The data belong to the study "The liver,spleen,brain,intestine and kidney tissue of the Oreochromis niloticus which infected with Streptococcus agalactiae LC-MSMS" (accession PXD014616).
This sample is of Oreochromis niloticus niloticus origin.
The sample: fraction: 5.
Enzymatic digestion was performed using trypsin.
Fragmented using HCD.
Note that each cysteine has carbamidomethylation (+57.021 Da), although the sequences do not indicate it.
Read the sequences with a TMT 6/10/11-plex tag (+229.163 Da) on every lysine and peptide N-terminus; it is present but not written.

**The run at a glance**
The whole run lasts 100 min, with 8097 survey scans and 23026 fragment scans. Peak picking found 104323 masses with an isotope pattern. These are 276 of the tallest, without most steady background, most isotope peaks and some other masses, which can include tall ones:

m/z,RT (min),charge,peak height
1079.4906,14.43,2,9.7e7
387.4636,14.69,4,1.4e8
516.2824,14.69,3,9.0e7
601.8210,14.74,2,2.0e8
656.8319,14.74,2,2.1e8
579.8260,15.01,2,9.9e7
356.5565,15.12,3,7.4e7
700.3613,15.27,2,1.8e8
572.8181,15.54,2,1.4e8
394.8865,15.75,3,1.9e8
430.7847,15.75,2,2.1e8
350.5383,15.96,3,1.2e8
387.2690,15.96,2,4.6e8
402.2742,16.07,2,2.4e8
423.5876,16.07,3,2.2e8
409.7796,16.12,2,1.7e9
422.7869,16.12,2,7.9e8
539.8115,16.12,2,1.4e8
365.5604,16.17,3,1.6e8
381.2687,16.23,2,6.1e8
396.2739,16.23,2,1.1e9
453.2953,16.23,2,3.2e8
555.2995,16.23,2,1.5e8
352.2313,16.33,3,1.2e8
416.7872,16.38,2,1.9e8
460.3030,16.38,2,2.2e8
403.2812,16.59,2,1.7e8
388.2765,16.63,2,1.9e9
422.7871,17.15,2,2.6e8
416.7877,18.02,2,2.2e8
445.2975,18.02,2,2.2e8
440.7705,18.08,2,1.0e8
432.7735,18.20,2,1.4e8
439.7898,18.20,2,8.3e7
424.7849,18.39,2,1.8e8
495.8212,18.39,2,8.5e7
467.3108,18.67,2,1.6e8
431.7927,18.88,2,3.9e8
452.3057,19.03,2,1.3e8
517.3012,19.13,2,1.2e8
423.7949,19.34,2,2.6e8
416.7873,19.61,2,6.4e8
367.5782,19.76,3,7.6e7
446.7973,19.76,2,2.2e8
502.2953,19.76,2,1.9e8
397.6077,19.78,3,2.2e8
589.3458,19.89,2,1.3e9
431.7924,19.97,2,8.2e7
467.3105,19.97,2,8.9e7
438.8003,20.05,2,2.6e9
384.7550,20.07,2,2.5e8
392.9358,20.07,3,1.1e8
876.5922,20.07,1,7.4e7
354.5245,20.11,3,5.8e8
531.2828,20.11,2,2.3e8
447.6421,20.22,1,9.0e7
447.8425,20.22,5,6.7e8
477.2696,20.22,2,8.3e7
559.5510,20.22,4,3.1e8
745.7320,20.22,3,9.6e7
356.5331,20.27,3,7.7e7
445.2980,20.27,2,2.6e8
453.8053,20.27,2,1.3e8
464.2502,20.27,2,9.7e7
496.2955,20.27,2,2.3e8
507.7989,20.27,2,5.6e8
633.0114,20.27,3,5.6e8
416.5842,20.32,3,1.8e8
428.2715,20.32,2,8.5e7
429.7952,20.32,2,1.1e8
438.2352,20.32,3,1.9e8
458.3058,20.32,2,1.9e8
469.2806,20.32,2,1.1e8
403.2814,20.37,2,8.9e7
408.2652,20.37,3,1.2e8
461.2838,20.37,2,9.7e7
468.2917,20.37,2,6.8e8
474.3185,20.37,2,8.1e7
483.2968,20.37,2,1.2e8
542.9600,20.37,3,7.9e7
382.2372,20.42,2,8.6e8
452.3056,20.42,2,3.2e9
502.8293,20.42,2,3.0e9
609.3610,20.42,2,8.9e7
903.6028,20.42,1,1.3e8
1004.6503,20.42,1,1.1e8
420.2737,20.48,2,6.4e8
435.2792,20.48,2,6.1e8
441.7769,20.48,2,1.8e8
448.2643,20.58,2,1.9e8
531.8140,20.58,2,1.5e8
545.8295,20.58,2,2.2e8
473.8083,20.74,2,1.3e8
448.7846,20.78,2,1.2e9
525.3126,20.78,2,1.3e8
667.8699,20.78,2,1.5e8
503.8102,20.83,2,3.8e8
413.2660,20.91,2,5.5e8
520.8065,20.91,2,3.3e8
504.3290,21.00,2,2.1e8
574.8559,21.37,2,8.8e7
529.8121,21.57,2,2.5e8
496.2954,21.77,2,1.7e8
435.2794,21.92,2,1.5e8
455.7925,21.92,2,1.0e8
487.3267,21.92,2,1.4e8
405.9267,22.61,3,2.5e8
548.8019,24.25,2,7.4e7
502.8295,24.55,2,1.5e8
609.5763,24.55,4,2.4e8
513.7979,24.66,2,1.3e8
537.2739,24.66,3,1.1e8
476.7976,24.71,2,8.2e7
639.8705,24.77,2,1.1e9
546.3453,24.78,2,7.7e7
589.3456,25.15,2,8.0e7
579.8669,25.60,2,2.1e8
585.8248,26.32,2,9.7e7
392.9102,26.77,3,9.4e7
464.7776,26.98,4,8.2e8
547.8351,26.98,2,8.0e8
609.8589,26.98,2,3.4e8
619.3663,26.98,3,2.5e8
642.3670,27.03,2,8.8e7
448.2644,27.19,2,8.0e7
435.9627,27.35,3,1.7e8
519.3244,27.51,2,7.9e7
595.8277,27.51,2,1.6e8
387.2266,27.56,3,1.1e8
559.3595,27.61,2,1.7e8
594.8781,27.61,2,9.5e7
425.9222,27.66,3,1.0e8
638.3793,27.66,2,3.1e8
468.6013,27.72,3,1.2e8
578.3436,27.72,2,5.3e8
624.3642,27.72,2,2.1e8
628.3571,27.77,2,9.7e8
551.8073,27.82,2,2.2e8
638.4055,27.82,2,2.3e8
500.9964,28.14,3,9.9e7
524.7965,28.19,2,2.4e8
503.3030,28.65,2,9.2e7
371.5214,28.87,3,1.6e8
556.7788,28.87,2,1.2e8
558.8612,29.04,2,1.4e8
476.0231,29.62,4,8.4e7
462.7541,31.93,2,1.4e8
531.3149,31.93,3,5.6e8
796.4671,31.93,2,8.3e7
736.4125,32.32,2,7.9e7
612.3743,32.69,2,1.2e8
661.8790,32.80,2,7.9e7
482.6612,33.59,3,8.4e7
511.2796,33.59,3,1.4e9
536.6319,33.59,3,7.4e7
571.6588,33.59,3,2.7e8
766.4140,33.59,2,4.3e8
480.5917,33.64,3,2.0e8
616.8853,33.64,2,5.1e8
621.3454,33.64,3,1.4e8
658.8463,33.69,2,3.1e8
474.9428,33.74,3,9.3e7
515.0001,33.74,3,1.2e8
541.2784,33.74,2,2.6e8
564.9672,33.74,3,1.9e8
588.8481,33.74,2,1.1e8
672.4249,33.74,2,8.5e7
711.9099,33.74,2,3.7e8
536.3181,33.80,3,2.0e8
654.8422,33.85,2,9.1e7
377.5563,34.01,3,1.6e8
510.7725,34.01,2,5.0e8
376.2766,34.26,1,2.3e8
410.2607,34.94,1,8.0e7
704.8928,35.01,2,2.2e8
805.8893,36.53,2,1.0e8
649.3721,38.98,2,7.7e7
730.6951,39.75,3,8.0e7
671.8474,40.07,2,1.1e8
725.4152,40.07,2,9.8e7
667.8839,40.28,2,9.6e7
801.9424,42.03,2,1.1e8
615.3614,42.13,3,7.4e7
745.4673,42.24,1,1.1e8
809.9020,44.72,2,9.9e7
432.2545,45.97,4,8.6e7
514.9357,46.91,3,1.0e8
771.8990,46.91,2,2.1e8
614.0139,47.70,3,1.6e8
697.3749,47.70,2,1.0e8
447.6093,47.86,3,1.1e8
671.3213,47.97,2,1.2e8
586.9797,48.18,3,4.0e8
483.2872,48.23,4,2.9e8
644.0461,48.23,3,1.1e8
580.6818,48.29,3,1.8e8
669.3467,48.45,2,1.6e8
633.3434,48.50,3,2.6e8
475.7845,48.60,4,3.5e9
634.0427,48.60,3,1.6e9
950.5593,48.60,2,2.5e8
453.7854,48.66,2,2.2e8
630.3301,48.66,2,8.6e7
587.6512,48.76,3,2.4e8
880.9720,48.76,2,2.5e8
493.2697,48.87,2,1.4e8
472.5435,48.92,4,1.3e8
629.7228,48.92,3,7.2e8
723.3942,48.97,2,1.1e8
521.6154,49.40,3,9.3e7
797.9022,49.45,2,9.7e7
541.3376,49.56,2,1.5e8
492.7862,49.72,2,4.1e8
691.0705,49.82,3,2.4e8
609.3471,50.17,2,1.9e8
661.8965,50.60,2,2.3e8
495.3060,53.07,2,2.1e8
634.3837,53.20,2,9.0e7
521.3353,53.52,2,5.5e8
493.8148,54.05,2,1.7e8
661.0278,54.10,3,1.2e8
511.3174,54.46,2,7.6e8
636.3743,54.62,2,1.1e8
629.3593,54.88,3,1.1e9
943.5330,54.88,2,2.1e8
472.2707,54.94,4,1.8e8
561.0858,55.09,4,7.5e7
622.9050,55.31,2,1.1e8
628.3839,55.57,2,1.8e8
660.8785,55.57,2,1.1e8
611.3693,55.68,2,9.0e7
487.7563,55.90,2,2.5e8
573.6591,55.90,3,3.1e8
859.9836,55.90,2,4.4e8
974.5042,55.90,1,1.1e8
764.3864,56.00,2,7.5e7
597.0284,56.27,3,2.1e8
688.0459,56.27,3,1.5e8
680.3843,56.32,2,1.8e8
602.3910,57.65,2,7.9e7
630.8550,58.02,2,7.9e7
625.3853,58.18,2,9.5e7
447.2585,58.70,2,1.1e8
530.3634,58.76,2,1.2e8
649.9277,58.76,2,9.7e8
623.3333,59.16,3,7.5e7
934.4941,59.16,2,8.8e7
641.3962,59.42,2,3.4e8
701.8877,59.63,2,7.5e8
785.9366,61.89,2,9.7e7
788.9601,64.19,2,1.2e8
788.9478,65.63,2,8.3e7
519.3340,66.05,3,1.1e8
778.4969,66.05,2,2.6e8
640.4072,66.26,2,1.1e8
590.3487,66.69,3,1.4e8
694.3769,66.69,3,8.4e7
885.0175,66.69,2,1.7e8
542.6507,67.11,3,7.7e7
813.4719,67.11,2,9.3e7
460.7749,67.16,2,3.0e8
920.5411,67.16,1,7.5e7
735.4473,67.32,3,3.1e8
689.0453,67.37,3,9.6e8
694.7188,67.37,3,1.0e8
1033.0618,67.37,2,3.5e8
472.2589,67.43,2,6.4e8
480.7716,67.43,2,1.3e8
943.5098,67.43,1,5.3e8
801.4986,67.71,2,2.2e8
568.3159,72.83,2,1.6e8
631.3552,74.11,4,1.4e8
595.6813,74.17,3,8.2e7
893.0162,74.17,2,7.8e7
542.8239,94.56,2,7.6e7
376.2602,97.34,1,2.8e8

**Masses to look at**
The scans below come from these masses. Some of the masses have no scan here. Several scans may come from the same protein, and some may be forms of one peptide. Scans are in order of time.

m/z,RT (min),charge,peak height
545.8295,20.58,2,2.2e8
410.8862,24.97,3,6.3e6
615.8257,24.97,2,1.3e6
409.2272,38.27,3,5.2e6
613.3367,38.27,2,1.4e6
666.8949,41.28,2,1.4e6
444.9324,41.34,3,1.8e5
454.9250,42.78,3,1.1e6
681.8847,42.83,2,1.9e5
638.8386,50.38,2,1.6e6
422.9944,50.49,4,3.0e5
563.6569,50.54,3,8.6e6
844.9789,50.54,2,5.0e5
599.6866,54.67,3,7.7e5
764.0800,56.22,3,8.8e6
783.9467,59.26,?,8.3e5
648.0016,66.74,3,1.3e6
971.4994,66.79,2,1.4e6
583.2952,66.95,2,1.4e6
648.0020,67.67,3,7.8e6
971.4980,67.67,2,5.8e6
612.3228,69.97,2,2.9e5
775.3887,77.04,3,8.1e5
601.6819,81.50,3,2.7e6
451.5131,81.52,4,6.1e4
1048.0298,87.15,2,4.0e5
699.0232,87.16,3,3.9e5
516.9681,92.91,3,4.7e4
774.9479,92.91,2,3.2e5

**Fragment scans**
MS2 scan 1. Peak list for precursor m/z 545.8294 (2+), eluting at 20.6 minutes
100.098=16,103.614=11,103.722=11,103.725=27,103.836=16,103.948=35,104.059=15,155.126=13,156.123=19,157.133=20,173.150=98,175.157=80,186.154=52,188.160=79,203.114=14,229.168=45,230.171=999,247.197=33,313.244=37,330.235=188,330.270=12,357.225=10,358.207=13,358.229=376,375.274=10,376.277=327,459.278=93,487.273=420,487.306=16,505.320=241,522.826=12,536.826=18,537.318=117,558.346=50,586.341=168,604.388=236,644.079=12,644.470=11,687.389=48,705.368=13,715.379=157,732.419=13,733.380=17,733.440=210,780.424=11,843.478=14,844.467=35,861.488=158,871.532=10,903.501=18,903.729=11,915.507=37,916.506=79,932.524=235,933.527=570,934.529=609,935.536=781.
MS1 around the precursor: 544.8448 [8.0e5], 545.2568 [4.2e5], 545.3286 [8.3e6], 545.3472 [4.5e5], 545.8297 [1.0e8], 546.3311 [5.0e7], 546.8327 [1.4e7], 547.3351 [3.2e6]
Putative IDs: unknown

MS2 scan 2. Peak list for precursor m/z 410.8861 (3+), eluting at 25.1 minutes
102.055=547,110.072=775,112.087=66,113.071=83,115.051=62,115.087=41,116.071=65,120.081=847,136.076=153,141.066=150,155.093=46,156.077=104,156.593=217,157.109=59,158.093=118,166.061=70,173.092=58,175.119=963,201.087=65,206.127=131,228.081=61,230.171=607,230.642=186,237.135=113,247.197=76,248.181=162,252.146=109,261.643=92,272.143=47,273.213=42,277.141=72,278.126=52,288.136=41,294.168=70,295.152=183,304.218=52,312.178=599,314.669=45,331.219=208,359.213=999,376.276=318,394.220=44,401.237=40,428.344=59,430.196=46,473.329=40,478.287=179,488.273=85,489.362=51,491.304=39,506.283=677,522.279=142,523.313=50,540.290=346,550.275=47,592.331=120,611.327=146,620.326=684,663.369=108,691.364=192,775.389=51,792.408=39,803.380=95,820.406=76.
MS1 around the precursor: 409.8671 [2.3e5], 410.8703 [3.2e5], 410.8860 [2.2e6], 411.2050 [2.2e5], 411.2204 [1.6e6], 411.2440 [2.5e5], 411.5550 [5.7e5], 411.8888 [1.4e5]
Putative IDs:
1. EFNAEVHR	99%
Peaks accounted for: [(175.119, "y1+ +R"), (312.178, "y2+ +H"), (156.593, "y2++"), (206.127, "y3++ +V"), (540.290, "y4+ +E"), (611.327, "y5+ +A"), (359.213, "b1+ +E"), (506.283, "b2+ +F"), (620.326, "b3+ +N"), (691.364, "b4+ +A"), (820.406, "b5+ +E"), (157.109, "y1-H2O+"), (158.093, "y1-NH3+"), (294.168, "y2-H2O+"), (295.152, "y2-NH3+"), (394.220, "y3-NH3+"), (522.279, "y4-H2O+"), (261.643, "y4-H2O++"), (488.273, "b2-H2O+"), (803.380, "b5-NH3+"), (331.219, "a1+"), (478.287, "a2+"), (592.331, "a3+"), (663.369, "a4+"), (792.408, "a5+"), (173.092, "int(AE-CO)"), (201.087, "int(AE)"), (237.135, "int(VH)"), (102.055, "imm. E"), (110.072, "imm. H"), (112.087, "imm. R-NH3"), (120.081, "imm. F"), (230.171, "tag ion")]

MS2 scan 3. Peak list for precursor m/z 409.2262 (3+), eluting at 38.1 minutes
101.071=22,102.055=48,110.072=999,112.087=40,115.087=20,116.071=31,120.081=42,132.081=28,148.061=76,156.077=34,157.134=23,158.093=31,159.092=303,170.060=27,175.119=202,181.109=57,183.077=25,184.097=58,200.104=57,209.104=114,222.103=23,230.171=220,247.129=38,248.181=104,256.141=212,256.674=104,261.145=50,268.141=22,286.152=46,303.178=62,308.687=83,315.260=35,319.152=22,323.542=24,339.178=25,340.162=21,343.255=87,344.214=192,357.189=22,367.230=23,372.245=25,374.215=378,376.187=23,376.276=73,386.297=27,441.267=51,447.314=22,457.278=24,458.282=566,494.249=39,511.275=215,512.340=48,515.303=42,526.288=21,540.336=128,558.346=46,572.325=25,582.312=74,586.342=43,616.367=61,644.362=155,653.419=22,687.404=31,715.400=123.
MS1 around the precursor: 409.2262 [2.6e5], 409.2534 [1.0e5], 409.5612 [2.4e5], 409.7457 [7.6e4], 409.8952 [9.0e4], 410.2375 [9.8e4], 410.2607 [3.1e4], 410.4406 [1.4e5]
Putative IDs:
1. LDWAHAQR	99%
Peaks accounted for: [(175.119, "y1+ +R"), (303.178, "y2+ +Q"), (374.215, "y3+ +A"), (511.275, "y4+ +H"), (256.141, "y4++"), (582.312, "y5+ +A"), (343.255, "b1+ +L"), (458.282, "b2+ +D"), (644.362, "b3+ +W"), (715.400, "b4+ +A"), (158.093, "y1-NH3+"), (286.152, "y2-NH3+"), (357.189, "y3-NH3+"), (494.249, "y4-NH3+"), (376.187, "y6-NH3++"), (315.260, "a1+"), (616.367, "a3+"), (687.404, "a4+"), (181.109, "int(AH-CO)"), (200.104, "int(AQ)"), (209.104, "int(AH)"), (101.071, "imm. Q"), (110.072, "imm. H"), (112.087, "imm. R-NH3"), (159.092, "imm. W"), (230.171, "tag ion")]

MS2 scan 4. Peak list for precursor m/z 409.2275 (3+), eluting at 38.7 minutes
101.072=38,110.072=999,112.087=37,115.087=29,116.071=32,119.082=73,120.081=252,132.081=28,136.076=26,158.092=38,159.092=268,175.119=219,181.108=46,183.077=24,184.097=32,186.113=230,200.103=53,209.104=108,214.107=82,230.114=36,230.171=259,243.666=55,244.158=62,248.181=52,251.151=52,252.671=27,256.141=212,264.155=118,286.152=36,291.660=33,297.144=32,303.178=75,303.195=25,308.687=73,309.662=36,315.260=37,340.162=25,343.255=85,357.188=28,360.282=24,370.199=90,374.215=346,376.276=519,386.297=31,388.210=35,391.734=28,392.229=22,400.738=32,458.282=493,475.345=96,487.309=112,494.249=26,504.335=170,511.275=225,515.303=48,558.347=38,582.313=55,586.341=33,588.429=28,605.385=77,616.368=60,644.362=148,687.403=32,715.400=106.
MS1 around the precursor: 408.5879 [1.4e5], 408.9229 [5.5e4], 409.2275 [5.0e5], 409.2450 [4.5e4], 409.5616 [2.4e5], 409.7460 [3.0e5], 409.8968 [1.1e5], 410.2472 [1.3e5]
The same precursor as scan 3. Recurring here: scan 3's b3+, b4+, y1+, y2+, y3+, y4+, y4++ and y5+.
Putative IDs:
1. LDWAHAQR	99%
Peaks accounted for: [(175.119, "y1+ +R"), (303.178, "y2+ +Q"), (374.215, "y3+ +A"), (511.275, "y4+ +H"), (256.141, "y4++"), (582.313, "y5+ +A"), (291.660, "y5++"), (343.255, "b1+ +L"), (458.282, "b2+ +D"), (644.362, "b3+ +W"), (715.400, "b4+ +A"), (158.092, "y1-NH3+"), (286.152, "y2-NH3+"), (357.188, "y3-NH3+"), (494.249, "y4-NH3+"), (315.260, "a1+"), (616.368, "a3+"), (687.403, "a4+"), (181.108, "int(AH-CO)"), (200.103, "int(AQ)"), (209.104, "int(AH)"), (101.072, "imm. Q"), (110.072, "imm. H"), (112.087, "imm. R-NH3"), (159.092, "imm. W"), (230.171, "tag ion")]

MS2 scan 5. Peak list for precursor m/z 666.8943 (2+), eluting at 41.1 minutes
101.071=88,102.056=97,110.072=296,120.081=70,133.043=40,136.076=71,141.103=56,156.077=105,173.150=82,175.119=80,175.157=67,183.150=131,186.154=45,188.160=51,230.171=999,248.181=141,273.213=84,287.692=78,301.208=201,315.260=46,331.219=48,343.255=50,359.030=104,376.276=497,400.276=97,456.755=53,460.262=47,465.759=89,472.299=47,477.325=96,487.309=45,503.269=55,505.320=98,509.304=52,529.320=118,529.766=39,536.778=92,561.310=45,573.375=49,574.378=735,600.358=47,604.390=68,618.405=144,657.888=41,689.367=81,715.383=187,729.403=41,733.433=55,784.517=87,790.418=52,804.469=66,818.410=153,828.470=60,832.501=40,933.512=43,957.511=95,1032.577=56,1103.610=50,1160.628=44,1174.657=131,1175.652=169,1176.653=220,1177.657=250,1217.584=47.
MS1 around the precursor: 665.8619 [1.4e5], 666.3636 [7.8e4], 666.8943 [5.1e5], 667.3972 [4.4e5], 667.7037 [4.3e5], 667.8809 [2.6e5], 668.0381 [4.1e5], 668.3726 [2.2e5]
Putative IDs:
1. AVEADIEK	99%
Peaks accounted for: [(376.276, "y1+ +K"), (505.320, "y2+ +E"), (618.405, "y3+ +I"), (733.433, "y4+ +D"), (804.469, "y5+ +A"), (933.512, "y6+ +E"), (1032.577, "y7+ +V"), (301.208, "b1+ +A"), (400.276, "b2+ +V"), (529.320, "b3+ +E"), (600.358, "b4+ +A"), (715.383, "b5+ +D"), (828.470, "b6+ +I"), (957.511, "b7+ +E"), (487.309, "y2-H2O+"), (273.213, "a1+"), (657.888, "precursor-H2O++"), (102.056, "imm. E"), (230.171, "tag ion")]

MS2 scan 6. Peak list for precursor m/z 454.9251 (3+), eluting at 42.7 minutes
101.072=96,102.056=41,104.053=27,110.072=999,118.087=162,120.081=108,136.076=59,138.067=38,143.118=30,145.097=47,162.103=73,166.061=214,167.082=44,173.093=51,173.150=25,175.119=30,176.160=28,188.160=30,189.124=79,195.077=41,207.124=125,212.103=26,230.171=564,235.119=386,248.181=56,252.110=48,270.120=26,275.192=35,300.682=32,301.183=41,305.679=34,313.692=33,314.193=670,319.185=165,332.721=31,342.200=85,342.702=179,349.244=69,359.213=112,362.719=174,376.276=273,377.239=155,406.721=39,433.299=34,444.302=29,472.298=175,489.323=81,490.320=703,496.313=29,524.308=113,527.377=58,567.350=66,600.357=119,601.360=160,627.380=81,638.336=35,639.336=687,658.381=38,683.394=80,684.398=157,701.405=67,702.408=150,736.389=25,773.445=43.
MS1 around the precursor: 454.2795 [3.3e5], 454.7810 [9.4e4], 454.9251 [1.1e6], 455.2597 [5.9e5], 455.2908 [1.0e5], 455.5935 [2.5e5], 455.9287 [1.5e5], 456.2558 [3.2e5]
Putative IDs:
1. FFDPHNK	85%
Peaks accounted for: [(376.276, "y1+ +K"), (490.320, "y2+ +N"), (627.380, "y3+ +H"), (314.193, "y3++"), (362.719, "y4++ +P"), (377.239, "b1+ +F"), (524.308, "b2+ +F"), (639.336, "b3+ +D"), (736.389, "b4+ +P"), (305.679, "y3-NH3++"), (349.244, "a1+"), (496.313, "a2+"), (207.124, "int(PH-CO)"), (235.119, "int(PH)"), (252.110, "int(HN)"), (110.072, "imm. H"), (120.081, "imm. F"), (230.171, "tag ion")]

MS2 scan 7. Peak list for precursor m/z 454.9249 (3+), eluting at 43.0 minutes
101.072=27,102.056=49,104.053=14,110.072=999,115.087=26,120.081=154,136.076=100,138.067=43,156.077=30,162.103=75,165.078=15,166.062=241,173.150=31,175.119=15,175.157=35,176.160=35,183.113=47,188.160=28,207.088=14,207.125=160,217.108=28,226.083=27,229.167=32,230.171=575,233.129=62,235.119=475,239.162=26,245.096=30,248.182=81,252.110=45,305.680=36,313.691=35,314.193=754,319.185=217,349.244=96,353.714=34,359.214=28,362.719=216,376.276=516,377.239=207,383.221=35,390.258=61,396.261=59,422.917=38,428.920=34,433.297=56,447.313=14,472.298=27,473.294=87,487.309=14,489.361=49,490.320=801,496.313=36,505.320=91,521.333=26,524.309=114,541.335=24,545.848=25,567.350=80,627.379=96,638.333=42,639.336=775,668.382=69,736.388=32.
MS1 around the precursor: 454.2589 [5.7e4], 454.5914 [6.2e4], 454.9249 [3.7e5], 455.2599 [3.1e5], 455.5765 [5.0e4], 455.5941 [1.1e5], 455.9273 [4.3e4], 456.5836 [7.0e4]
The same precursor as scan 6 and at about the same time. The peaks in common include scan 6's b2+, b3+, b4+, y1+, y2+, y3+, y3++ and y4++.
Putative IDs:
1. FFDPHNK	85%
Peaks accounted for: [(376.276, "y1+ +K"), (490.320, "y2+ +N"), (627.379, "y3+ +H"), (314.193, "y3++"), (362.719, "y4++ +P"), (377.239, "b1+ +F"), (524.309, "b2+ +F"), (639.336, "b3+ +D"), (736.388, "b4+ +P"), (473.294, "y2-NH3+"), (305.680, "y3-NH3++"), (349.244, "a1+"), (496.313, "a2+"), (207.125, "int(PH-CO)"), (235.119, "int(PH)"), (252.110, "int(HN)"), (110.072, "imm. H"), (120.081, "imm. F"), (230.171, "tag ion")]

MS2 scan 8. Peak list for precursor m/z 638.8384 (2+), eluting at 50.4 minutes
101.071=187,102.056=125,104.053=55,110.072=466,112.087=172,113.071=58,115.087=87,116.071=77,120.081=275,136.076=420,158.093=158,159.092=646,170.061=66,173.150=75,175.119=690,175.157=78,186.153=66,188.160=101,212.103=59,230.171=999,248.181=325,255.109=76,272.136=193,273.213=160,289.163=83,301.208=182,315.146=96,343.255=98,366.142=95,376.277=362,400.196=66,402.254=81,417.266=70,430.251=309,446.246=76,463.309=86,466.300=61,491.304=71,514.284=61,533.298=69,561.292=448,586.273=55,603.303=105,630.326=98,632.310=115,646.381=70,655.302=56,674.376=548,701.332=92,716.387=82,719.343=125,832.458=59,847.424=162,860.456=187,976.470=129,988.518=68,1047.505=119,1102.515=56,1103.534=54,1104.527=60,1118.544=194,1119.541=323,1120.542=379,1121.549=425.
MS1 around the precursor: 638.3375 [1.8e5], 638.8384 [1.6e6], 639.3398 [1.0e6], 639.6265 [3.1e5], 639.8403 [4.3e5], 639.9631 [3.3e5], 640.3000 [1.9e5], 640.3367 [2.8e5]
Putative IDs:
1. AEMIWQNR	99%
Peaks accounted for: [(175.119, "y1+ +R"), (289.163, "y2+ +N"), (603.303, "y4+ +WQ"), (716.387, "y5+ +I"), (847.424, "y6+ +M"), (976.470, "y7+ +E"), (301.208, "b1+ +A"), (430.251, "b2+ +E"), (561.292, "b3+ +M"), (674.376, "b4+ +I"), (860.456, "b5+ +W"), (988.518, "b6+ +Q"), (158.093, "y1-NH3+"), (272.136, "y2-NH3+"), (400.196, "y3-NH3+"), (586.273, "y4-NH3+"), (273.213, "a1+"), (402.254, "a2+"), (533.298, "a3+"), (646.381, "a4+"), (832.458, "a5+"), (630.326, "precursor-NH3++"), (101.071, "imm. Q"), (102.056, "imm. E"), (104.053, "imm. M"), (112.087, "imm. R-NH3"), (159.092, "imm. W"), (230.171, "tag ion")]

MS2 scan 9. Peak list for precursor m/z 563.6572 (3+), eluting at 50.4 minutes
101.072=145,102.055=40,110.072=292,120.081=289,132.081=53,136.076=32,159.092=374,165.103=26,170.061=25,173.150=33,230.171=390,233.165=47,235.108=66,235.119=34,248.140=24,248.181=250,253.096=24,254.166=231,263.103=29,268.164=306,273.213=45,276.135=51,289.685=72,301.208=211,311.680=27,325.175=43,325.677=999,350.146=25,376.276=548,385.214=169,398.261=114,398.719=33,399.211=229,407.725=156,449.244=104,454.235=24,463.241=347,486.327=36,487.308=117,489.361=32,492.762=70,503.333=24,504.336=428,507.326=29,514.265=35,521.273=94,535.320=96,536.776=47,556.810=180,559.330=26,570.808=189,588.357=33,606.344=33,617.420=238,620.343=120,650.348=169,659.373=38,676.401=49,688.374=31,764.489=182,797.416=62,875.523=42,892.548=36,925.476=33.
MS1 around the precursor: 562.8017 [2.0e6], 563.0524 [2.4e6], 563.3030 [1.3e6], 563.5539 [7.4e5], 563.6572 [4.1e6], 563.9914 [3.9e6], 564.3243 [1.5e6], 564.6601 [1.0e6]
Putative IDs:
1. APHDFQFIQK	99%
Peaks accounted for: [(376.276, "y1+ +K"), (504.336, "y2+ +Q"), (617.420, "y3+ +I"), (764.489, "y4+ +F"), (892.548, "y5+ +Q"), (301.208, "b1+ +A"), (398.261, "b2+ +P"), (535.320, "b3+ +H"), (268.164, "b3++"), (650.348, "b4+ +D"), (325.677, "b4++"), (797.416, "b5+ +F"), (399.211, "b5++"), (925.476, "b6+ +Q"), (463.241, "b6++"), (536.776, "b7++ +F"), (486.327, "y2-H2O+"), (487.308, "y2-NH3+"), (875.523, "y5-NH3+"), (454.235, "b6-H2O++"), (273.213, "a1+"), (507.326, "a3+"), (235.108, "int(DF-CO)"), (235.119, "int(PH)"), (248.140, "int(FQ-CO)"), (253.096, "int(HD)"), (263.103, "int(DF)"), (276.135, "int(FQ)"), (350.146, "int(PHD)"), (101.072, "imm. Q"), (110.072, "imm. H"), (120.081, "imm. F"), (230.171, "tag ion")]

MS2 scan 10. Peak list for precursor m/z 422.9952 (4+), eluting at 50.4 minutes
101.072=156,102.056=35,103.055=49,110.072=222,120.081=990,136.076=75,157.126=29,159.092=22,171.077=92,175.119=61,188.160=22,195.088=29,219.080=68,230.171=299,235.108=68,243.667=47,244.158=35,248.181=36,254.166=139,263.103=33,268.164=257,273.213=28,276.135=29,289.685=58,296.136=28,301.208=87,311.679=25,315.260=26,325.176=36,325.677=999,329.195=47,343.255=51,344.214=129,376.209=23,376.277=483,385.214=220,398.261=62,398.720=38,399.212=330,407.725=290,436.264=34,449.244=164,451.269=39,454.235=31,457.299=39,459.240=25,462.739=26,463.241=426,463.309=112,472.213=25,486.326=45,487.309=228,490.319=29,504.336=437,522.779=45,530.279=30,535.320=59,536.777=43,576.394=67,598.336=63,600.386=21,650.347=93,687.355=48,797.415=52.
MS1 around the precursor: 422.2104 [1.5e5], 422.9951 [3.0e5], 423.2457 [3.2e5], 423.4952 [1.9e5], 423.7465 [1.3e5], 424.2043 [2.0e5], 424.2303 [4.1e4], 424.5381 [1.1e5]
The same neutral mass as scan 9, in a different charge state and at about the same time. The peaks in common include scan 9's b4+, b4++, b5+, b5++, b6++, b7++, y1+ and y2+.
Putative IDs:
1. APHDFQFIQK	99%
Peaks accounted for: [(376.277, "y1+ +K"), (504.336, "y2+ +Q"), (301.208, "b1+ +A"), (398.261, "b2+ +P"), (535.320, "b3+ +H"), (268.164, "b3++"), (650.347, "b4+ +D"), (325.677, "b4++"), (797.415, "b5+ +F"), (399.212, "b5++"), (463.241, "b6++ +Q"), (536.777, "b7++ +F"), (486.326, "y2-H2O+"), (487.309, "y2-NH3+"), (244.158, "y2-NH3++"), (454.235, "b6-H2O++"), (273.213, "a1+"), (235.108, "int(DF-CO)"), (263.103, "int(DF)"), (276.135, "int(FQ)"), (101.072, "imm. Q"), (110.072, "imm. H"), (120.081, "imm. F"), (230.171, "tag ion")]

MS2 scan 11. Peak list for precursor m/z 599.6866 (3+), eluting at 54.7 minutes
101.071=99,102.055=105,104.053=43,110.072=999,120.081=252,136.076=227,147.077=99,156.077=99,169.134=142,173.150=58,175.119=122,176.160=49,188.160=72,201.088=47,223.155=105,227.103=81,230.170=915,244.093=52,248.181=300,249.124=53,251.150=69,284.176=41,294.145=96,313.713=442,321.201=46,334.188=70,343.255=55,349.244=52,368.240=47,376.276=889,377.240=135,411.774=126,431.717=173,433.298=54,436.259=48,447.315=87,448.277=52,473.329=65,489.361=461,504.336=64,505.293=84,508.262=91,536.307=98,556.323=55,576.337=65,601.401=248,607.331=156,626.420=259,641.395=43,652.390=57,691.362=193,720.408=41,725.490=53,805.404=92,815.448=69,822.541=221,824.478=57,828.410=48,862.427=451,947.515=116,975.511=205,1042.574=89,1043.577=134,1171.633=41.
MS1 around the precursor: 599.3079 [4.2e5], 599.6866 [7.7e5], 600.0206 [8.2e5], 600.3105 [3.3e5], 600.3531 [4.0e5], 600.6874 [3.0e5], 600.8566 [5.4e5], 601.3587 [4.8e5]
Putative IDs:
1. FQADNGLPVHIK	99%
Peaks accounted for: [(376.276, "y1+ +K"), (489.361, "y2+ +I"), (626.420, "y3+ +H"), (313.713, "y3++"), (725.490, "y4+ +V"), (822.541, "y5+ +P"), (411.774, "y5++"), (377.240, "b1+ +F"), (505.293, "b2+ +Q"), (576.337, "b3+ +A"), (691.362, "b4+ +D"), (805.404, "b5+ +N"), (862.427, "b6+ +G"), (975.511, "b7+ +L"), (1171.633, "b9+ +PV"), (349.244, "a1+"), (947.515, "a7+"), (223.155, "int(HI-CO)"), (251.150, "int(HI)"), (334.188, "int(PVH)"), (101.071, "imm. Q"), (110.072, "imm. H"), (120.081, "imm. F"), (230.170, "tag ion")]

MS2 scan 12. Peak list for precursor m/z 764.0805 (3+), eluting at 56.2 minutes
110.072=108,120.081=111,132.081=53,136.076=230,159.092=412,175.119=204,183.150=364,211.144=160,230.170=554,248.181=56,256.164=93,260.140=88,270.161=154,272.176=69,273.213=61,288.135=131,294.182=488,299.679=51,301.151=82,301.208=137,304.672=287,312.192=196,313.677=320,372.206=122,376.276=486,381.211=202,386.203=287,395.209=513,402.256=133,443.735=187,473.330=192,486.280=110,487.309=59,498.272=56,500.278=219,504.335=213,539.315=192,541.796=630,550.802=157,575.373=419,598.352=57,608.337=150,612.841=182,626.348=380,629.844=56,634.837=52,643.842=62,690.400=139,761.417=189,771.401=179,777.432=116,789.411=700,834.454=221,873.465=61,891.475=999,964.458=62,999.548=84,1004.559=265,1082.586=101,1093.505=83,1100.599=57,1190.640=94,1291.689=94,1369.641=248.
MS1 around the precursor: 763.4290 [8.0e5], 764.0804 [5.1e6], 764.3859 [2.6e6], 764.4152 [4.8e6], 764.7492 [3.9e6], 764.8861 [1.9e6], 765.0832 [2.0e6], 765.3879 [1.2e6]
Putative IDs:
1. ATHSYPLTWIGGSDAQK	70%
2. ATHSYPITWLGGSDAQK	30%
Fragments explained for the first candidate: [(376.276, "y1+ +K"), (504.335, "y2+ +Q"), (575.373, "y3+ +A"), (690.400, "y4+ +D"), (777.432, "y5+ +S"), (834.454, "y6+ +G"), (891.475, "y7+ +G"), (1004.559, "y8+ +I"), (1190.640, "y9+ +W"), (1291.689, "y10+ +T"), (301.208, "b1+ +A"), (402.256, "b2+ +T"), (539.315, "b3+ +H"), (270.161, "b3++"), (626.348, "b4+ +S"), (313.677, "b4++"), (789.411, "b5+ +Y"), (395.209, "b5++"), (443.735, "b6++ +P"), (999.548, "b7+ +L"), (500.278, "b7++"), (1100.599, "b8+ +T"), (550.802, "b8++"), (643.842, "b9++ +W"), (487.309, "y2-NH3+"), (873.465, "y7-H2O+"), (608.337, "b4-H2O+"), (304.672, "b4-H2O++"), (771.401, "b5-H2O+"), (386.203, "b5-H2O++"), (1082.586, "b8-H2O+"), (541.796, "b8-H2O++"), (634.837, "b9-H2O++"), (273.213, "a1+"), (598.352, "a4+"), (761.417, "a5+"), (183.150, "int(PL-CO)"), (211.144, "int(PL)"), (260.140, "int(TW-CO)"), (288.135, "int(TW)"), (294.182, "int(PLT-H2O)"), (312.192, "int(PLT)"), (498.272, "int(PLTW)"), (110.072, "imm. H"), (136.076, "imm. Y"), (159.092, "imm. W"), (230.170, "tag ion")]

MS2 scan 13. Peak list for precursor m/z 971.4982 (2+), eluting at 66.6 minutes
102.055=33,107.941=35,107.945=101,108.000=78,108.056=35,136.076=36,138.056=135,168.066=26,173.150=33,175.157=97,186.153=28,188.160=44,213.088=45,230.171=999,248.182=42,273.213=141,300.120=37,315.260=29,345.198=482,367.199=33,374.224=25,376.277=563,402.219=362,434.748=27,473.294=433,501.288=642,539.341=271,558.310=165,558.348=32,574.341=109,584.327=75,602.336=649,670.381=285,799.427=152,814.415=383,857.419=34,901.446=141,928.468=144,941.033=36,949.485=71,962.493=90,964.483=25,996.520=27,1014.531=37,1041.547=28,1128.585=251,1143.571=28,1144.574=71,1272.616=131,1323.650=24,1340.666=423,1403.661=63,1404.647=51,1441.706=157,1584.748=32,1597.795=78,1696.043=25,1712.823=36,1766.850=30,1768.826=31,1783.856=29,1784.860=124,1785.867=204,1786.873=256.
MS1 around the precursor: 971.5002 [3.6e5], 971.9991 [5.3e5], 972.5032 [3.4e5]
Putative IDs:
1. N[+0.9840]GVTPDSIEEMYK	99%
Peaks accounted for: [(376.277, "y1+ +K"), (539.341, "y2+ +Y"), (670.381, "y3+ +M"), (799.427, "y4+ +E"), (928.468, "y5+ +E"), (1041.547, "y6+ +I"), (1128.585, "y7+ +S"), (1340.666, "y9+ +PD"), (1441.706, "y10+ +T"), (1597.795, "y12+ +GV"), (345.198, "b1+ +N[+0.9840]"), (402.219, "b2+ +G"), (501.288, "b3+ +V"), (602.336, "b4+ +T"), (814.415, "b6+ +PD"), (901.446, "b7+ +S"), (1014.531, "b8+ +I"), (1143.571, "b9+ +E"), (1272.616, "b10+ +E"), (1403.661, "b11+ +M"), (1323.650, "y9-NH3+"), (584.327, "b4-H2O+"), (996.520, "b8-H2O+"), (374.224, "a2+"), (473.294, "a3+"), (574.341, "a4+"), (962.493, "precursor-H2O++"), (213.088, "int(PD)"), (300.120, "int(PDS)"), (102.055, "imm. E"), (136.076, "imm. Y"), (230.171, "tag ion")]

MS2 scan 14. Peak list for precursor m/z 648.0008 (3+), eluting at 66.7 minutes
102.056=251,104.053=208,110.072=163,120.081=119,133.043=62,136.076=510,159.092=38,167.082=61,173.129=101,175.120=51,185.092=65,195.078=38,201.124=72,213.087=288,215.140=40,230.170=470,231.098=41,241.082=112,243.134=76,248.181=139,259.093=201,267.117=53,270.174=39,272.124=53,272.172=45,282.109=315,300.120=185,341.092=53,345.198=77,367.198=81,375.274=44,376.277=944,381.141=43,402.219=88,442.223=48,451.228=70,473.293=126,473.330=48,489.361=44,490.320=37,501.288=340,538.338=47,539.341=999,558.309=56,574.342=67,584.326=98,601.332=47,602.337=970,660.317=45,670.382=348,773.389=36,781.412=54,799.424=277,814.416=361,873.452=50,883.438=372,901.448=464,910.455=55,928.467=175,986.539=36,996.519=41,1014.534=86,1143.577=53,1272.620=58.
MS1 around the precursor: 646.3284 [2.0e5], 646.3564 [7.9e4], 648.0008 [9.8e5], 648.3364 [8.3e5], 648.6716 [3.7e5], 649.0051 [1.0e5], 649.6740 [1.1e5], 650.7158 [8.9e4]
The same neutral mass as scan 13, at another charge and at about the same time. The peaks in common include that scan's b8+, b9+, b10+, y1+, y2+, y3+, y4+ and y5+.
Putative IDs:
1. N[+0.9840]GVTPDSIEEMYK	99%
Peaks accounted for: [(376.277, "y1+ +K"), (539.341, "y2+ +Y"), (270.174, "y2++"), (670.382, "y3+ +M"), (799.424, "y4+ +E"), (928.467, "y5+ +E"), (345.198, "b1+ +N[+0.9840]"), (402.219, "b2+ +G"), (501.288, "b3+ +V"), (602.337, "b4+ +T"), (814.416, "b6+ +PD"), (901.448, "b7+ +S"), (1014.534, "b8+ +I"), (1143.577, "b9+ +E"), (1272.620, "b10+ +E"), (781.412, "y4-H2O+"), (910.455, "y5-H2O+"), (584.326, "b4-H2O+"), (883.438, "b7-H2O+"), (996.519, "b8-H2O+"), (473.293, "a3+"), (574.342, "a4+"), (873.452, "a7+"), (986.539, "a8+"), (173.129, "int(VT-CO)"), (185.092, "int(PD-CO)"), (201.124, "int(VT)"), (213.087, "int(PD)"), (215.140, "int(IE-CO)"), (231.098, "int(EE-CO)"), (241.082, "int(EE-H2O)"), (243.134, "int(IE)"), (259.093, "int(EE)"), (282.109, "int(PDS-H2O)"), (300.120, "int(PDS)"), (102.056, "imm. E"), (104.053, "imm. M"), (136.076, "imm. Y"), (230.170, "tag ion")]

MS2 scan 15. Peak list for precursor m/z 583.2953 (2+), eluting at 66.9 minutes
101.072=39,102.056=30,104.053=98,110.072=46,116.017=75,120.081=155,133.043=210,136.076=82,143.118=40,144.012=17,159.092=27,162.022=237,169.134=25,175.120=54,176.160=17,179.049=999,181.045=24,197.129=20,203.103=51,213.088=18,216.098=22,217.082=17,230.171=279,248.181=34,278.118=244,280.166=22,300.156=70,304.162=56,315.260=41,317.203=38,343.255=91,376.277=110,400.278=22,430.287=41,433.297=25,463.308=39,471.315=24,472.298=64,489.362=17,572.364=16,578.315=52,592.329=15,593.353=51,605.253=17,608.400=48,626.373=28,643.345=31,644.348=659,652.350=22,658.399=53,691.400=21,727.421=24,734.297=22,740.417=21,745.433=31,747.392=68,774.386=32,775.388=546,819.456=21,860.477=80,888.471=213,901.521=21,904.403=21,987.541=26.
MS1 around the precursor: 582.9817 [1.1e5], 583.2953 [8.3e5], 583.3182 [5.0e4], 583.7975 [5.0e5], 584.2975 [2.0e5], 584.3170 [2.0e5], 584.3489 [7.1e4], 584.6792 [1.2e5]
Putative IDs:
1. IEGDMIVC	99%
Peaks accounted for: [(179.049, "y1+ +C"), (278.118, "y2+ +V"), (343.255, "b1+ +I"), (472.298, "b2+ +E"), (644.348, "b4+ +GD"), (775.388, "b5+ +M"), (888.471, "b6+ +I"), (987.541, "b7+ +V"), (315.260, "a1+"), (747.392, "a5+"), (860.477, "a6+"), (102.056, "imm. E"), (104.053, "imm. M"), (133.043, "imm. C(cam)"), (230.171, "tag ion")]

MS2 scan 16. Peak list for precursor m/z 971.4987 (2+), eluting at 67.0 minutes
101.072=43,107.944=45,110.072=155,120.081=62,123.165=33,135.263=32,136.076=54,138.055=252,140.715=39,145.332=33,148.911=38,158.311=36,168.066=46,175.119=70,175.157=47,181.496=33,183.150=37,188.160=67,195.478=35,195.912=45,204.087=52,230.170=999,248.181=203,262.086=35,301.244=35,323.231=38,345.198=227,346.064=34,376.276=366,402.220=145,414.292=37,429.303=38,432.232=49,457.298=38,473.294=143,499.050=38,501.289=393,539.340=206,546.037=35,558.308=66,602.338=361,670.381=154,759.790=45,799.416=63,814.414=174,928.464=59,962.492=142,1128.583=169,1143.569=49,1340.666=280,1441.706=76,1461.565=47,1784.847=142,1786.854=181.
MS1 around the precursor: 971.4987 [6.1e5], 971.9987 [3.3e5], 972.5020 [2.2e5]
The same precursor as scan 13 and at about the same time. Shared peaks include scan 13's y1+, y2+, y3+, y4+, y5+, y7+, y9+ and y10+.
Putative IDs:
1. N[+0.9840]GVTPDSIEEMYK	99%
Peaks accounted for: [(376.276, "y1+ +K"), (539.340, "y2+ +Y"), (670.381, "y3+ +M"), (799.416, "y4+ +E"), (928.464, "y5+ +E"), (1128.583, "y7+ +SI"), (1340.666, "y9+ +PD"), (1441.706, "y10+ +T"), (345.198, "b1+ +N[+0.9840]"), (402.220, "b2+ +G"), (501.289, "b3+ +V"), (602.338, "b4+ +T"), (814.414, "b6+ +PD"), (1143.569, "b9+ +SIE"), (473.294, "a3+"), (962.492, "precursor-H2O++"), (136.076, "imm. Y"), (230.170, "tag ion")]

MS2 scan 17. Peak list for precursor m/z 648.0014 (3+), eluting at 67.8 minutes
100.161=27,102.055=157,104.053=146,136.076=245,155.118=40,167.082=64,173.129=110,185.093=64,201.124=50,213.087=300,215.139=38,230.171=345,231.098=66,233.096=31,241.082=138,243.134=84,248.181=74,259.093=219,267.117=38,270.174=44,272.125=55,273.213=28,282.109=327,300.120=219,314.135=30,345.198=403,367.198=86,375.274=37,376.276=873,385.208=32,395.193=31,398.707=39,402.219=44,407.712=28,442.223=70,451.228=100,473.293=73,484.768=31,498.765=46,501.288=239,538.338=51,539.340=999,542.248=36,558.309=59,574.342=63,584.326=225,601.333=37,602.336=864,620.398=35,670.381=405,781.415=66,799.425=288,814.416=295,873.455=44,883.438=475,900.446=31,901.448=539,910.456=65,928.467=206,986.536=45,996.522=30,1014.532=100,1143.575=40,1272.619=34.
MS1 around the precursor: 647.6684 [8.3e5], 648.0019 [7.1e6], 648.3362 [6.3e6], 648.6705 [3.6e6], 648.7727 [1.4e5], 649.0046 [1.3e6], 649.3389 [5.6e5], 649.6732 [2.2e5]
The same neutral mass as scan 16, at another charge. The peaks in common include scan 16's b4+, b6+, b9+, y1+, y2+, y3+, y4+ and y5+.
Putative IDs:
1. N[+0.9840]GVTPDSIEEMYK	99%
Peaks accounted for: [(376.276, "y1+ +K"), (539.340, "y2+ +Y"), (270.174, "y2++"), (670.381, "y3+ +M"), (799.425, "y4+ +E"), (928.467, "y5+ +E"), (345.198, "b1+ +N[+0.9840]"), (402.219, "b2+ +G"), (501.288, "b3+ +V"), (602.336, "b4+ +T"), (814.416, "b6+ +PD"), (901.448, "b7+ +S"), (1014.532, "b8+ +I"), (1143.575, "b9+ +E"), (1272.619, "b10+ +E"), (781.415, "y4-H2O+"), (910.456, "y5-H2O+"), (584.326, "b4-H2O+"), (883.438, "b7-H2O+"), (996.522, "b8-H2O+"), (473.293, "a3+"), (574.342, "a4+"), (873.455, "a7+"), (986.536, "a8+"), (173.129, "int(VT-CO)"), (185.093, "int(PD-CO)"), (201.124, "int(VT)"), (213.087, "int(PD)"), (215.139, "int(IE-CO)"), (231.098, "int(EE-CO)"), (241.082, "int(EE-H2O)"), (243.134, "int(IE)"), (259.093, "int(EE)"), (282.109, "int(PDS-H2O)"), (300.120, "int(PDS)"), (314.135, "int(TPD)"), (542.248, "int(PDSIE)"), (102.055, "imm. E"), (104.053, "imm. M"), (136.076, "imm. Y"), (230.171, "tag ion")]

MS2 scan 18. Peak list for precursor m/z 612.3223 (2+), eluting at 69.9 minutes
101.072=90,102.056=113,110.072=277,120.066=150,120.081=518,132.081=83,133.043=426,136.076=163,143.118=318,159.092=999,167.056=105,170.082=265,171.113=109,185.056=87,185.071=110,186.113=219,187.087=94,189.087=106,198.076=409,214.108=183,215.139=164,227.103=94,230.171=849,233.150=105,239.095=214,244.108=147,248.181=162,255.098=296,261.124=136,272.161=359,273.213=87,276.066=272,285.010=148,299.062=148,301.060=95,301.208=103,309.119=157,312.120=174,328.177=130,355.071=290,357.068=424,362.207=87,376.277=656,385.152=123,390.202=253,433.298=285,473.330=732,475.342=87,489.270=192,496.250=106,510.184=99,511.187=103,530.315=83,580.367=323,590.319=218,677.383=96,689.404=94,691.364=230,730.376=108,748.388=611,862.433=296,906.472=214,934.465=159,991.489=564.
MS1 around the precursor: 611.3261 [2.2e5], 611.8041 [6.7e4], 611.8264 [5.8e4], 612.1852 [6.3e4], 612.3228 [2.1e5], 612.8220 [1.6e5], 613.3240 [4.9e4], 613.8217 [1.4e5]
Putative IDs:
1. CVTTGWGLT	99%
Peaks accounted for: [(120.066, "y1+ +T"), (233.150, "y2+ +L"), (390.202, "b1+ +C"), (489.270, "b2+ +V"), (590.319, "b3+ +T"), (691.364, "b4+ +T"), (748.388, "b5+ +G"), (934.465, "b6+ +W"), (991.489, "b7+ +G"), (102.056, "y1-H2O+"), (215.139, "y2-H2O+"), (272.161, "y3-H2O+"), (730.376, "b5-H2O+"), (362.207, "a1+"), (906.472, "a6+"), (133.043, "imm. C(cam)"), (159.092, "imm. W"), (230.171, "tag ion")]

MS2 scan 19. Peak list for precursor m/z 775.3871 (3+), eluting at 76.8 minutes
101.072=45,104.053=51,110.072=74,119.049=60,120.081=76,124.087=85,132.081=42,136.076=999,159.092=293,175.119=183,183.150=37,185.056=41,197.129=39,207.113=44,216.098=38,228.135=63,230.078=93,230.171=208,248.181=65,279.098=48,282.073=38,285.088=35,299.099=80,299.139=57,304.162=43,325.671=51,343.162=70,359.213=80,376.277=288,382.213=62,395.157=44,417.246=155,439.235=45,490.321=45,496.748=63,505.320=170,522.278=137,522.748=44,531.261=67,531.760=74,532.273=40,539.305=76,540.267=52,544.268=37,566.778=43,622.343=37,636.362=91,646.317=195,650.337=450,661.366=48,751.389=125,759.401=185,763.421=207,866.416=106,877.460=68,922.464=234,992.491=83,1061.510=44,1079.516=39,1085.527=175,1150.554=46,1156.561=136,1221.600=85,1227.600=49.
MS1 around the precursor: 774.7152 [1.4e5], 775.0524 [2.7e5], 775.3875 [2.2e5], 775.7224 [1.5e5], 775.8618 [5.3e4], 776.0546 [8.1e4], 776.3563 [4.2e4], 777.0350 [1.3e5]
Putative IDs:
1. EYQLNDSAQYYLDSLDR picked at isotope +2	90%
Peaks accounted for: [(175.119, "y1+ +R"), (522.748, "y8++"), (359.213, "b1+ +E"), (522.278, "b2+ +Y"), (650.337, "b3+ +Q"), (763.421, "b4+ +L"), (877.460, "b5+ +N"), (992.491, "b6+ +D"), (1079.516, "b7+ +S"), (1150.554, "b8+ +A"), (1061.510, "b7-H2O+"), (622.343, "a3+"), (343.162, "int(LND)"), (101.072, "imm. Q"), (136.076, "imm. Y"), (230.171, "tag ion")]

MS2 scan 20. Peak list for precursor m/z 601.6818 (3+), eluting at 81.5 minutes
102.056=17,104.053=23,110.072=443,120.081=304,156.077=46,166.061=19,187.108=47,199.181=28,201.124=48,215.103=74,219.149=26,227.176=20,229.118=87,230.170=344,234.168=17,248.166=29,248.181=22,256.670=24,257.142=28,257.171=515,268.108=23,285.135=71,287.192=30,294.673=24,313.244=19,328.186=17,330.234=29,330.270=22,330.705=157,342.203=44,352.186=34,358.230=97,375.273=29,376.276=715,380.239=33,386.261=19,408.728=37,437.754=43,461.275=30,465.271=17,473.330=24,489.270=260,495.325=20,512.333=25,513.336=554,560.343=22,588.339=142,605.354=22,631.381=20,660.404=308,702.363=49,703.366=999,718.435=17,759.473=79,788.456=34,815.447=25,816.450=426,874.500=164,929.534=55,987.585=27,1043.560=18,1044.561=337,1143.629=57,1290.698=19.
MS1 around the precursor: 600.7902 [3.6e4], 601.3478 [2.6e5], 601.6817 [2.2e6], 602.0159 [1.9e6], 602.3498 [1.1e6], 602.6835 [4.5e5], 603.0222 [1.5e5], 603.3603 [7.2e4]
Putative IDs:
1. GAMVDLIDVFHK	99%
Peaks accounted for: [(376.276, "y1+ +K"), (513.336, "y2+ +H"), (257.171, "y2++"), (660.404, "y3+ +F"), (330.705, "y3++"), (759.473, "y4+ +V"), (380.239, "y4++"), (874.500, "y5+ +D"), (437.754, "y5++"), (987.585, "y6+ +I"), (287.192, "b1+ +G"), (358.230, "b2+ +A"), (489.270, "b3+ +M"), (588.339, "b4+ +V"), (703.366, "b5+ +D"), (816.450, "b6+ +L"), (929.534, "b7+ +I"), (1044.561, "b8+ +D"), (1143.629, "b9+ +V"), (1290.698, "b10+ +F"), (495.325, "y2-H2O+"), (330.234, "a2+"), (461.275, "a3+"), (560.343, "a4+"), (788.456, "a6+"), (187.108, "int(VD-CO)"), (199.181, "int(LI-CO)"), (201.124, "int(DL-CO)"), (215.103, "int(VD)"), (227.176, "int(LI)"), (229.118, "int(DL)"), (257.142, "int(FH-CO)"), (285.135, "int(FH)"), (328.186, "int(VDL)"), (342.203, "int(DLI)"), (104.053, "imm. M"), (110.072, "imm. H"), (120.081, "imm. F"), (230.170, "tag ion")]

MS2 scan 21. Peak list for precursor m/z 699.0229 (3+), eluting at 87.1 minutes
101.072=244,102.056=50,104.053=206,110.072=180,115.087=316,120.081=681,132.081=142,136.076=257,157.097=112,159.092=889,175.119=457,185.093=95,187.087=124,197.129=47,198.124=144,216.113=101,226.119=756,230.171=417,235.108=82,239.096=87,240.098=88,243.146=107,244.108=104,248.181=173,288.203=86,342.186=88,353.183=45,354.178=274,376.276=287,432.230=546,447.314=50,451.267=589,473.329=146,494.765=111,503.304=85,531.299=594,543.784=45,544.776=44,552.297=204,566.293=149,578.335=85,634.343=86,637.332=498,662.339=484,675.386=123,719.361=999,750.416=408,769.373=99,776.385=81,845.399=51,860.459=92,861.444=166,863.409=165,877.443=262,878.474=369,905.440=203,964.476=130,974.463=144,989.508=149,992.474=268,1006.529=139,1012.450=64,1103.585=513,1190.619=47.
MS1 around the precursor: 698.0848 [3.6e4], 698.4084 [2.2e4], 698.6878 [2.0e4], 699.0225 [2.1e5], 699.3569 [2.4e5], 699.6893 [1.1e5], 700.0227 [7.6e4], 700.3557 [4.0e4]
Putative IDs:
1. SDVMGWSPQQLADYLR	99%
Peaks accounted for: [(175.119, "y1+ +R"), (288.203, "y2+ +L"), (451.267, "y3+ +Y"), (566.293, "y4+ +D"), (637.332, "y5+ +A"), (750.416, "y6+ +L"), (878.474, "y7+ +Q"), (1006.529, "y8+ +Q"), (1103.585, "y9+ +P"), (552.297, "y9++"), (1190.619, "y10+ +S"), (432.230, "b2+ +SD"), (531.299, "b3+ +V"), (662.339, "b4+ +M"), (719.361, "b5+ +G"), (905.440, "b6+ +W"), (992.474, "b7+ +S"), (860.459, "y7-H2O+"), (861.444, "y7-NH3+"), (989.508, "y8-NH3+"), (494.765, "y8-H2O++"), (543.784, "y9-NH3++"), (974.463, "b7-H2O+"), (503.304, "a3+"), (634.343, "a4+"), (877.443, "a6+"), (964.476, "a7+"), (157.097, "int(SP-CO)"), (185.093, "int(SP)"), (198.124, "int(PQ-CO)"), (216.113, "int(GW-CO)"), (226.119, "int(PQ)"), (244.108, "int(GW)"), (354.178, "int(PQQ)"), (101.072, "imm. Q"), (104.053, "imm. M"), (136.076, "imm. Y"), (159.092, "imm. W"), (230.171, "tag ion")]

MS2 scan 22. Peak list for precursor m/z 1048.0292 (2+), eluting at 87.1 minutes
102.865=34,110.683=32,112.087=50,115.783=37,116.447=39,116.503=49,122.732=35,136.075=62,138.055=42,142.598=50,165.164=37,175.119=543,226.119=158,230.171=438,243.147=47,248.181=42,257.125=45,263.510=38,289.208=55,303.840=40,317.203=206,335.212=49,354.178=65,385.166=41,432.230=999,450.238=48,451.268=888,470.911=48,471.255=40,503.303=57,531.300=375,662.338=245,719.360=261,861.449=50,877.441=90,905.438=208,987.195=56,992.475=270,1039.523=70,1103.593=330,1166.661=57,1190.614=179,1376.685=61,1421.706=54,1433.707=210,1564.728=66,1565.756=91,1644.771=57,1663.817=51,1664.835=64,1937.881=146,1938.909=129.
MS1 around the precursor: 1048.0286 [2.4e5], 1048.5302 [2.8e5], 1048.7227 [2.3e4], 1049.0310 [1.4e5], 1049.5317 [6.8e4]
The same neutral mass as scan 21, in a different charge state and at about the same time. The peaks in common include scan 21's b4+, b5+, b6+, b7+, y1+, y3+, y9+ and y10+.
Putative IDs:
1. SDVMGWSPQQLADYLR	99%
Peaks accounted for: [(175.119, "y1+ +R"), (451.268, "y3+ +YL"), (1103.593, "y9+"), (1190.614, "y10+ +S"), (1376.685, "y11+ +W"), (1433.707, "y12+ +G"), (1564.728, "y13+ +M"), (1663.817, "y14+ +V"), (317.203, "b1+ +S"), (432.230, "b2+ +D"), (531.300, "b3+ +V"), (662.338, "b4+ +M"), (719.360, "b5+ +G"), (905.438, "b6+ +W"), (992.475, "b7+ +S"), (1644.771, "b13+"), (861.449, "y7-NH3+"), (289.208, "a1+"), (503.303, "a3+"), (877.441, "a6+"), (1039.523, "precursor-NH3++"), (226.119, "int(PQ)"), (257.125, "int(QQ)"), (354.178, "int(PQQ)"), (112.087, "imm. R-NH3"), (136.075, "imm. Y"), (230.171, "tag ion")]

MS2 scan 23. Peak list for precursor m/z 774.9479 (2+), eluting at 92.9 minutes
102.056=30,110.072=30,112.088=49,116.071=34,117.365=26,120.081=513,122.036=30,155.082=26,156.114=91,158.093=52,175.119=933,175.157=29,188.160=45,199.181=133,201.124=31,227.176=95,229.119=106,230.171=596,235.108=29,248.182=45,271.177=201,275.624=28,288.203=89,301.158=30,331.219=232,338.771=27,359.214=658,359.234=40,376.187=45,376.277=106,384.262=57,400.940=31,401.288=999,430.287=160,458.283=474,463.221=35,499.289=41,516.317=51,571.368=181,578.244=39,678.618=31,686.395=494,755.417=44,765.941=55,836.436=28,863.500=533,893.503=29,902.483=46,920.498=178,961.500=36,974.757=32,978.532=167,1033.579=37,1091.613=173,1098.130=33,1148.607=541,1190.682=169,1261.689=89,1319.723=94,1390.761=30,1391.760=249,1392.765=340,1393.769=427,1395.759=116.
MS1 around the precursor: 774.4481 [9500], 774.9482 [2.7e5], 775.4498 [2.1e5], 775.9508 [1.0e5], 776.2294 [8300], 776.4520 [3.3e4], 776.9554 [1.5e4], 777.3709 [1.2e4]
Putative IDs:
1. EVIDSFLDLIR	99%
Peaks accounted for: [(175.119, "y1+ +R"), (288.203, "y2+ +I"), (401.288, "y3+ +L"), (516.317, "y4+ +D"), (863.500, "y7+ +SFL"), (978.532, "y8+ +D"), (1091.613, "y9+ +I"), (1190.682, "y10+ +V"), (359.214, "b1+ +E"), (458.283, "b2+ +V"), (571.368, "b3+ +I"), (686.395, "b4+ +D"), (920.498, "b6+ +SF"), (1033.579, "b7+ +L"), (1148.607, "b8+ +D"), (1261.689, "b9+ +L"), (158.093, "y1-NH3+"), (271.177, "y2-NH3+"), (384.262, "y3-NH3+"), (499.289, "y4-NH3+"), (961.500, "y8-NH3+"), (755.417, "b5-H2O+"), (902.483, "b6-H2O+"), (331.219, "a1+"), (430.287, "a2+"), (765.941, "precursor-H2O++"), (199.181, "int(LI-CO)"), (201.124, "int(ID-CO)"), (227.176, "int(LI)"), (229.119, "int(ID)"), (235.108, "int(SF)"), (376.187, "int(FLD)"), (463.221, "int(IDSF)"), (102.056, "imm. E"), (112.088, "imm. R-NH3"), (120.081, "imm. F"), (230.171, "tag ion")]

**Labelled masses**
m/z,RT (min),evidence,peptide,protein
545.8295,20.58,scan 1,unknown,-
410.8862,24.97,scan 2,EFNAEVHR,RPL5
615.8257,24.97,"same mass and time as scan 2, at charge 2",EFNAEVHR,RPL5
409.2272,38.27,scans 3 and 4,LDWAHAQR,Ladderlectin (I3K9E4)
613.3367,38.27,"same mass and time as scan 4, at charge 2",LDWAHAQR,Ladderlectin (I3K9E4)
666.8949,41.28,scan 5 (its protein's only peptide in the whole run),AVEADIEK,SMG6 (rests on one peptide)
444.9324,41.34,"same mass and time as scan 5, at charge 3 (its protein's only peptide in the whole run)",AVEADIEK,SMG6 (rests on one peptide)
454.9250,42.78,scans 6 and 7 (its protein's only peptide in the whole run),FFDPHNK,capza1a (rests on one peptide)
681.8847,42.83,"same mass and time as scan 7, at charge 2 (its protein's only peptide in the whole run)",FFDPHNK,capza1a (rests on one peptide)
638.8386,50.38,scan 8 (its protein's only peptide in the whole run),AEMIWQNR,stat5a (rests on one peptide)
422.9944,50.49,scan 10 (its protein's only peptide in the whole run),APHDFQFIQK,DPP9 (rests on one peptide)
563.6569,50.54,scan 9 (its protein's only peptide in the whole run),APHDFQFIQK,DPP9 (rests on one peptide)
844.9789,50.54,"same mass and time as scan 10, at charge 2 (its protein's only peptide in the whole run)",APHDFQFIQK,DPP9 (rests on one peptide)
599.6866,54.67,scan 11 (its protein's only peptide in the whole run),FQADNGLPVHIK,"Cytochrome c oxidase subunit 7A1, mitochondrial (A0A669BHA3) (rests on one peptide)"
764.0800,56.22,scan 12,ATHSYPLTWIGGSDAQK (I or L uncertain),Ladderlectin (I3K9E4)
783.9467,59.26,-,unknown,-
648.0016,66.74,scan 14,N[+0.9840]GVTPDSIEEMYK,RPL5
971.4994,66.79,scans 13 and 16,N[+0.9840]GVTPDSIEEMYK,RPL5
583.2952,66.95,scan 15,IEGDMIVC,RPL5
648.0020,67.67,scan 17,N[+0.9840]GVTPDSIEEMYK,RPL5
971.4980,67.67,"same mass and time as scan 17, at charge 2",N[+0.9840]GVTPDSIEEMYK,RPL5
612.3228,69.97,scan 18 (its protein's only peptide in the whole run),CVTTGWGLT,CTRB2 (rests on one peptide)
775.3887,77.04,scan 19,EYQLNDSAQYYLDSLDR picked at isotope +2,Guanine nucleotide-binding protein G(o) subunit alpha (I3JVD3)
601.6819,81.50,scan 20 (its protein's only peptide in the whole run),GAMVDLIDVFHK,S100A1 (rests on one peptide)
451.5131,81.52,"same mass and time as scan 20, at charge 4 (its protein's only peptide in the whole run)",GAMVDLIDVFHK,S100A1 (rests on one peptide)
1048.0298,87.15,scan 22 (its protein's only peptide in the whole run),SDVMGWSPQQLADYLR,lcp2a (rests on one peptide)
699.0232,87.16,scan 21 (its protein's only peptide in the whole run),SDVMGWSPQQLADYLR,lcp2a (rests on one peptide)
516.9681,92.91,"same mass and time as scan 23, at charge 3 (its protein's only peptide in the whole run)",EVIDSFLDLIR,SLC1A5 (rests on one peptide)
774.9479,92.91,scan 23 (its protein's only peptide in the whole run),EVIDSFLDLIR,SLC1A5 (rests on one peptide)

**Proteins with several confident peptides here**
- Scans 2, 13, 14, 15, 16 and 17: 3 peptides of Large ribosomal subunit protein uL18 (RPL5, A0A669B7B8). These scans cover residues 88-95, 208-215 and 248-260 of its 316 residues.
- Scans 3, 4 and 12: 2 peptides of Ladderlectin (LOC100690771, I3K9E4). These scans cover residues 61-68 and 96-112 of its 172 residues.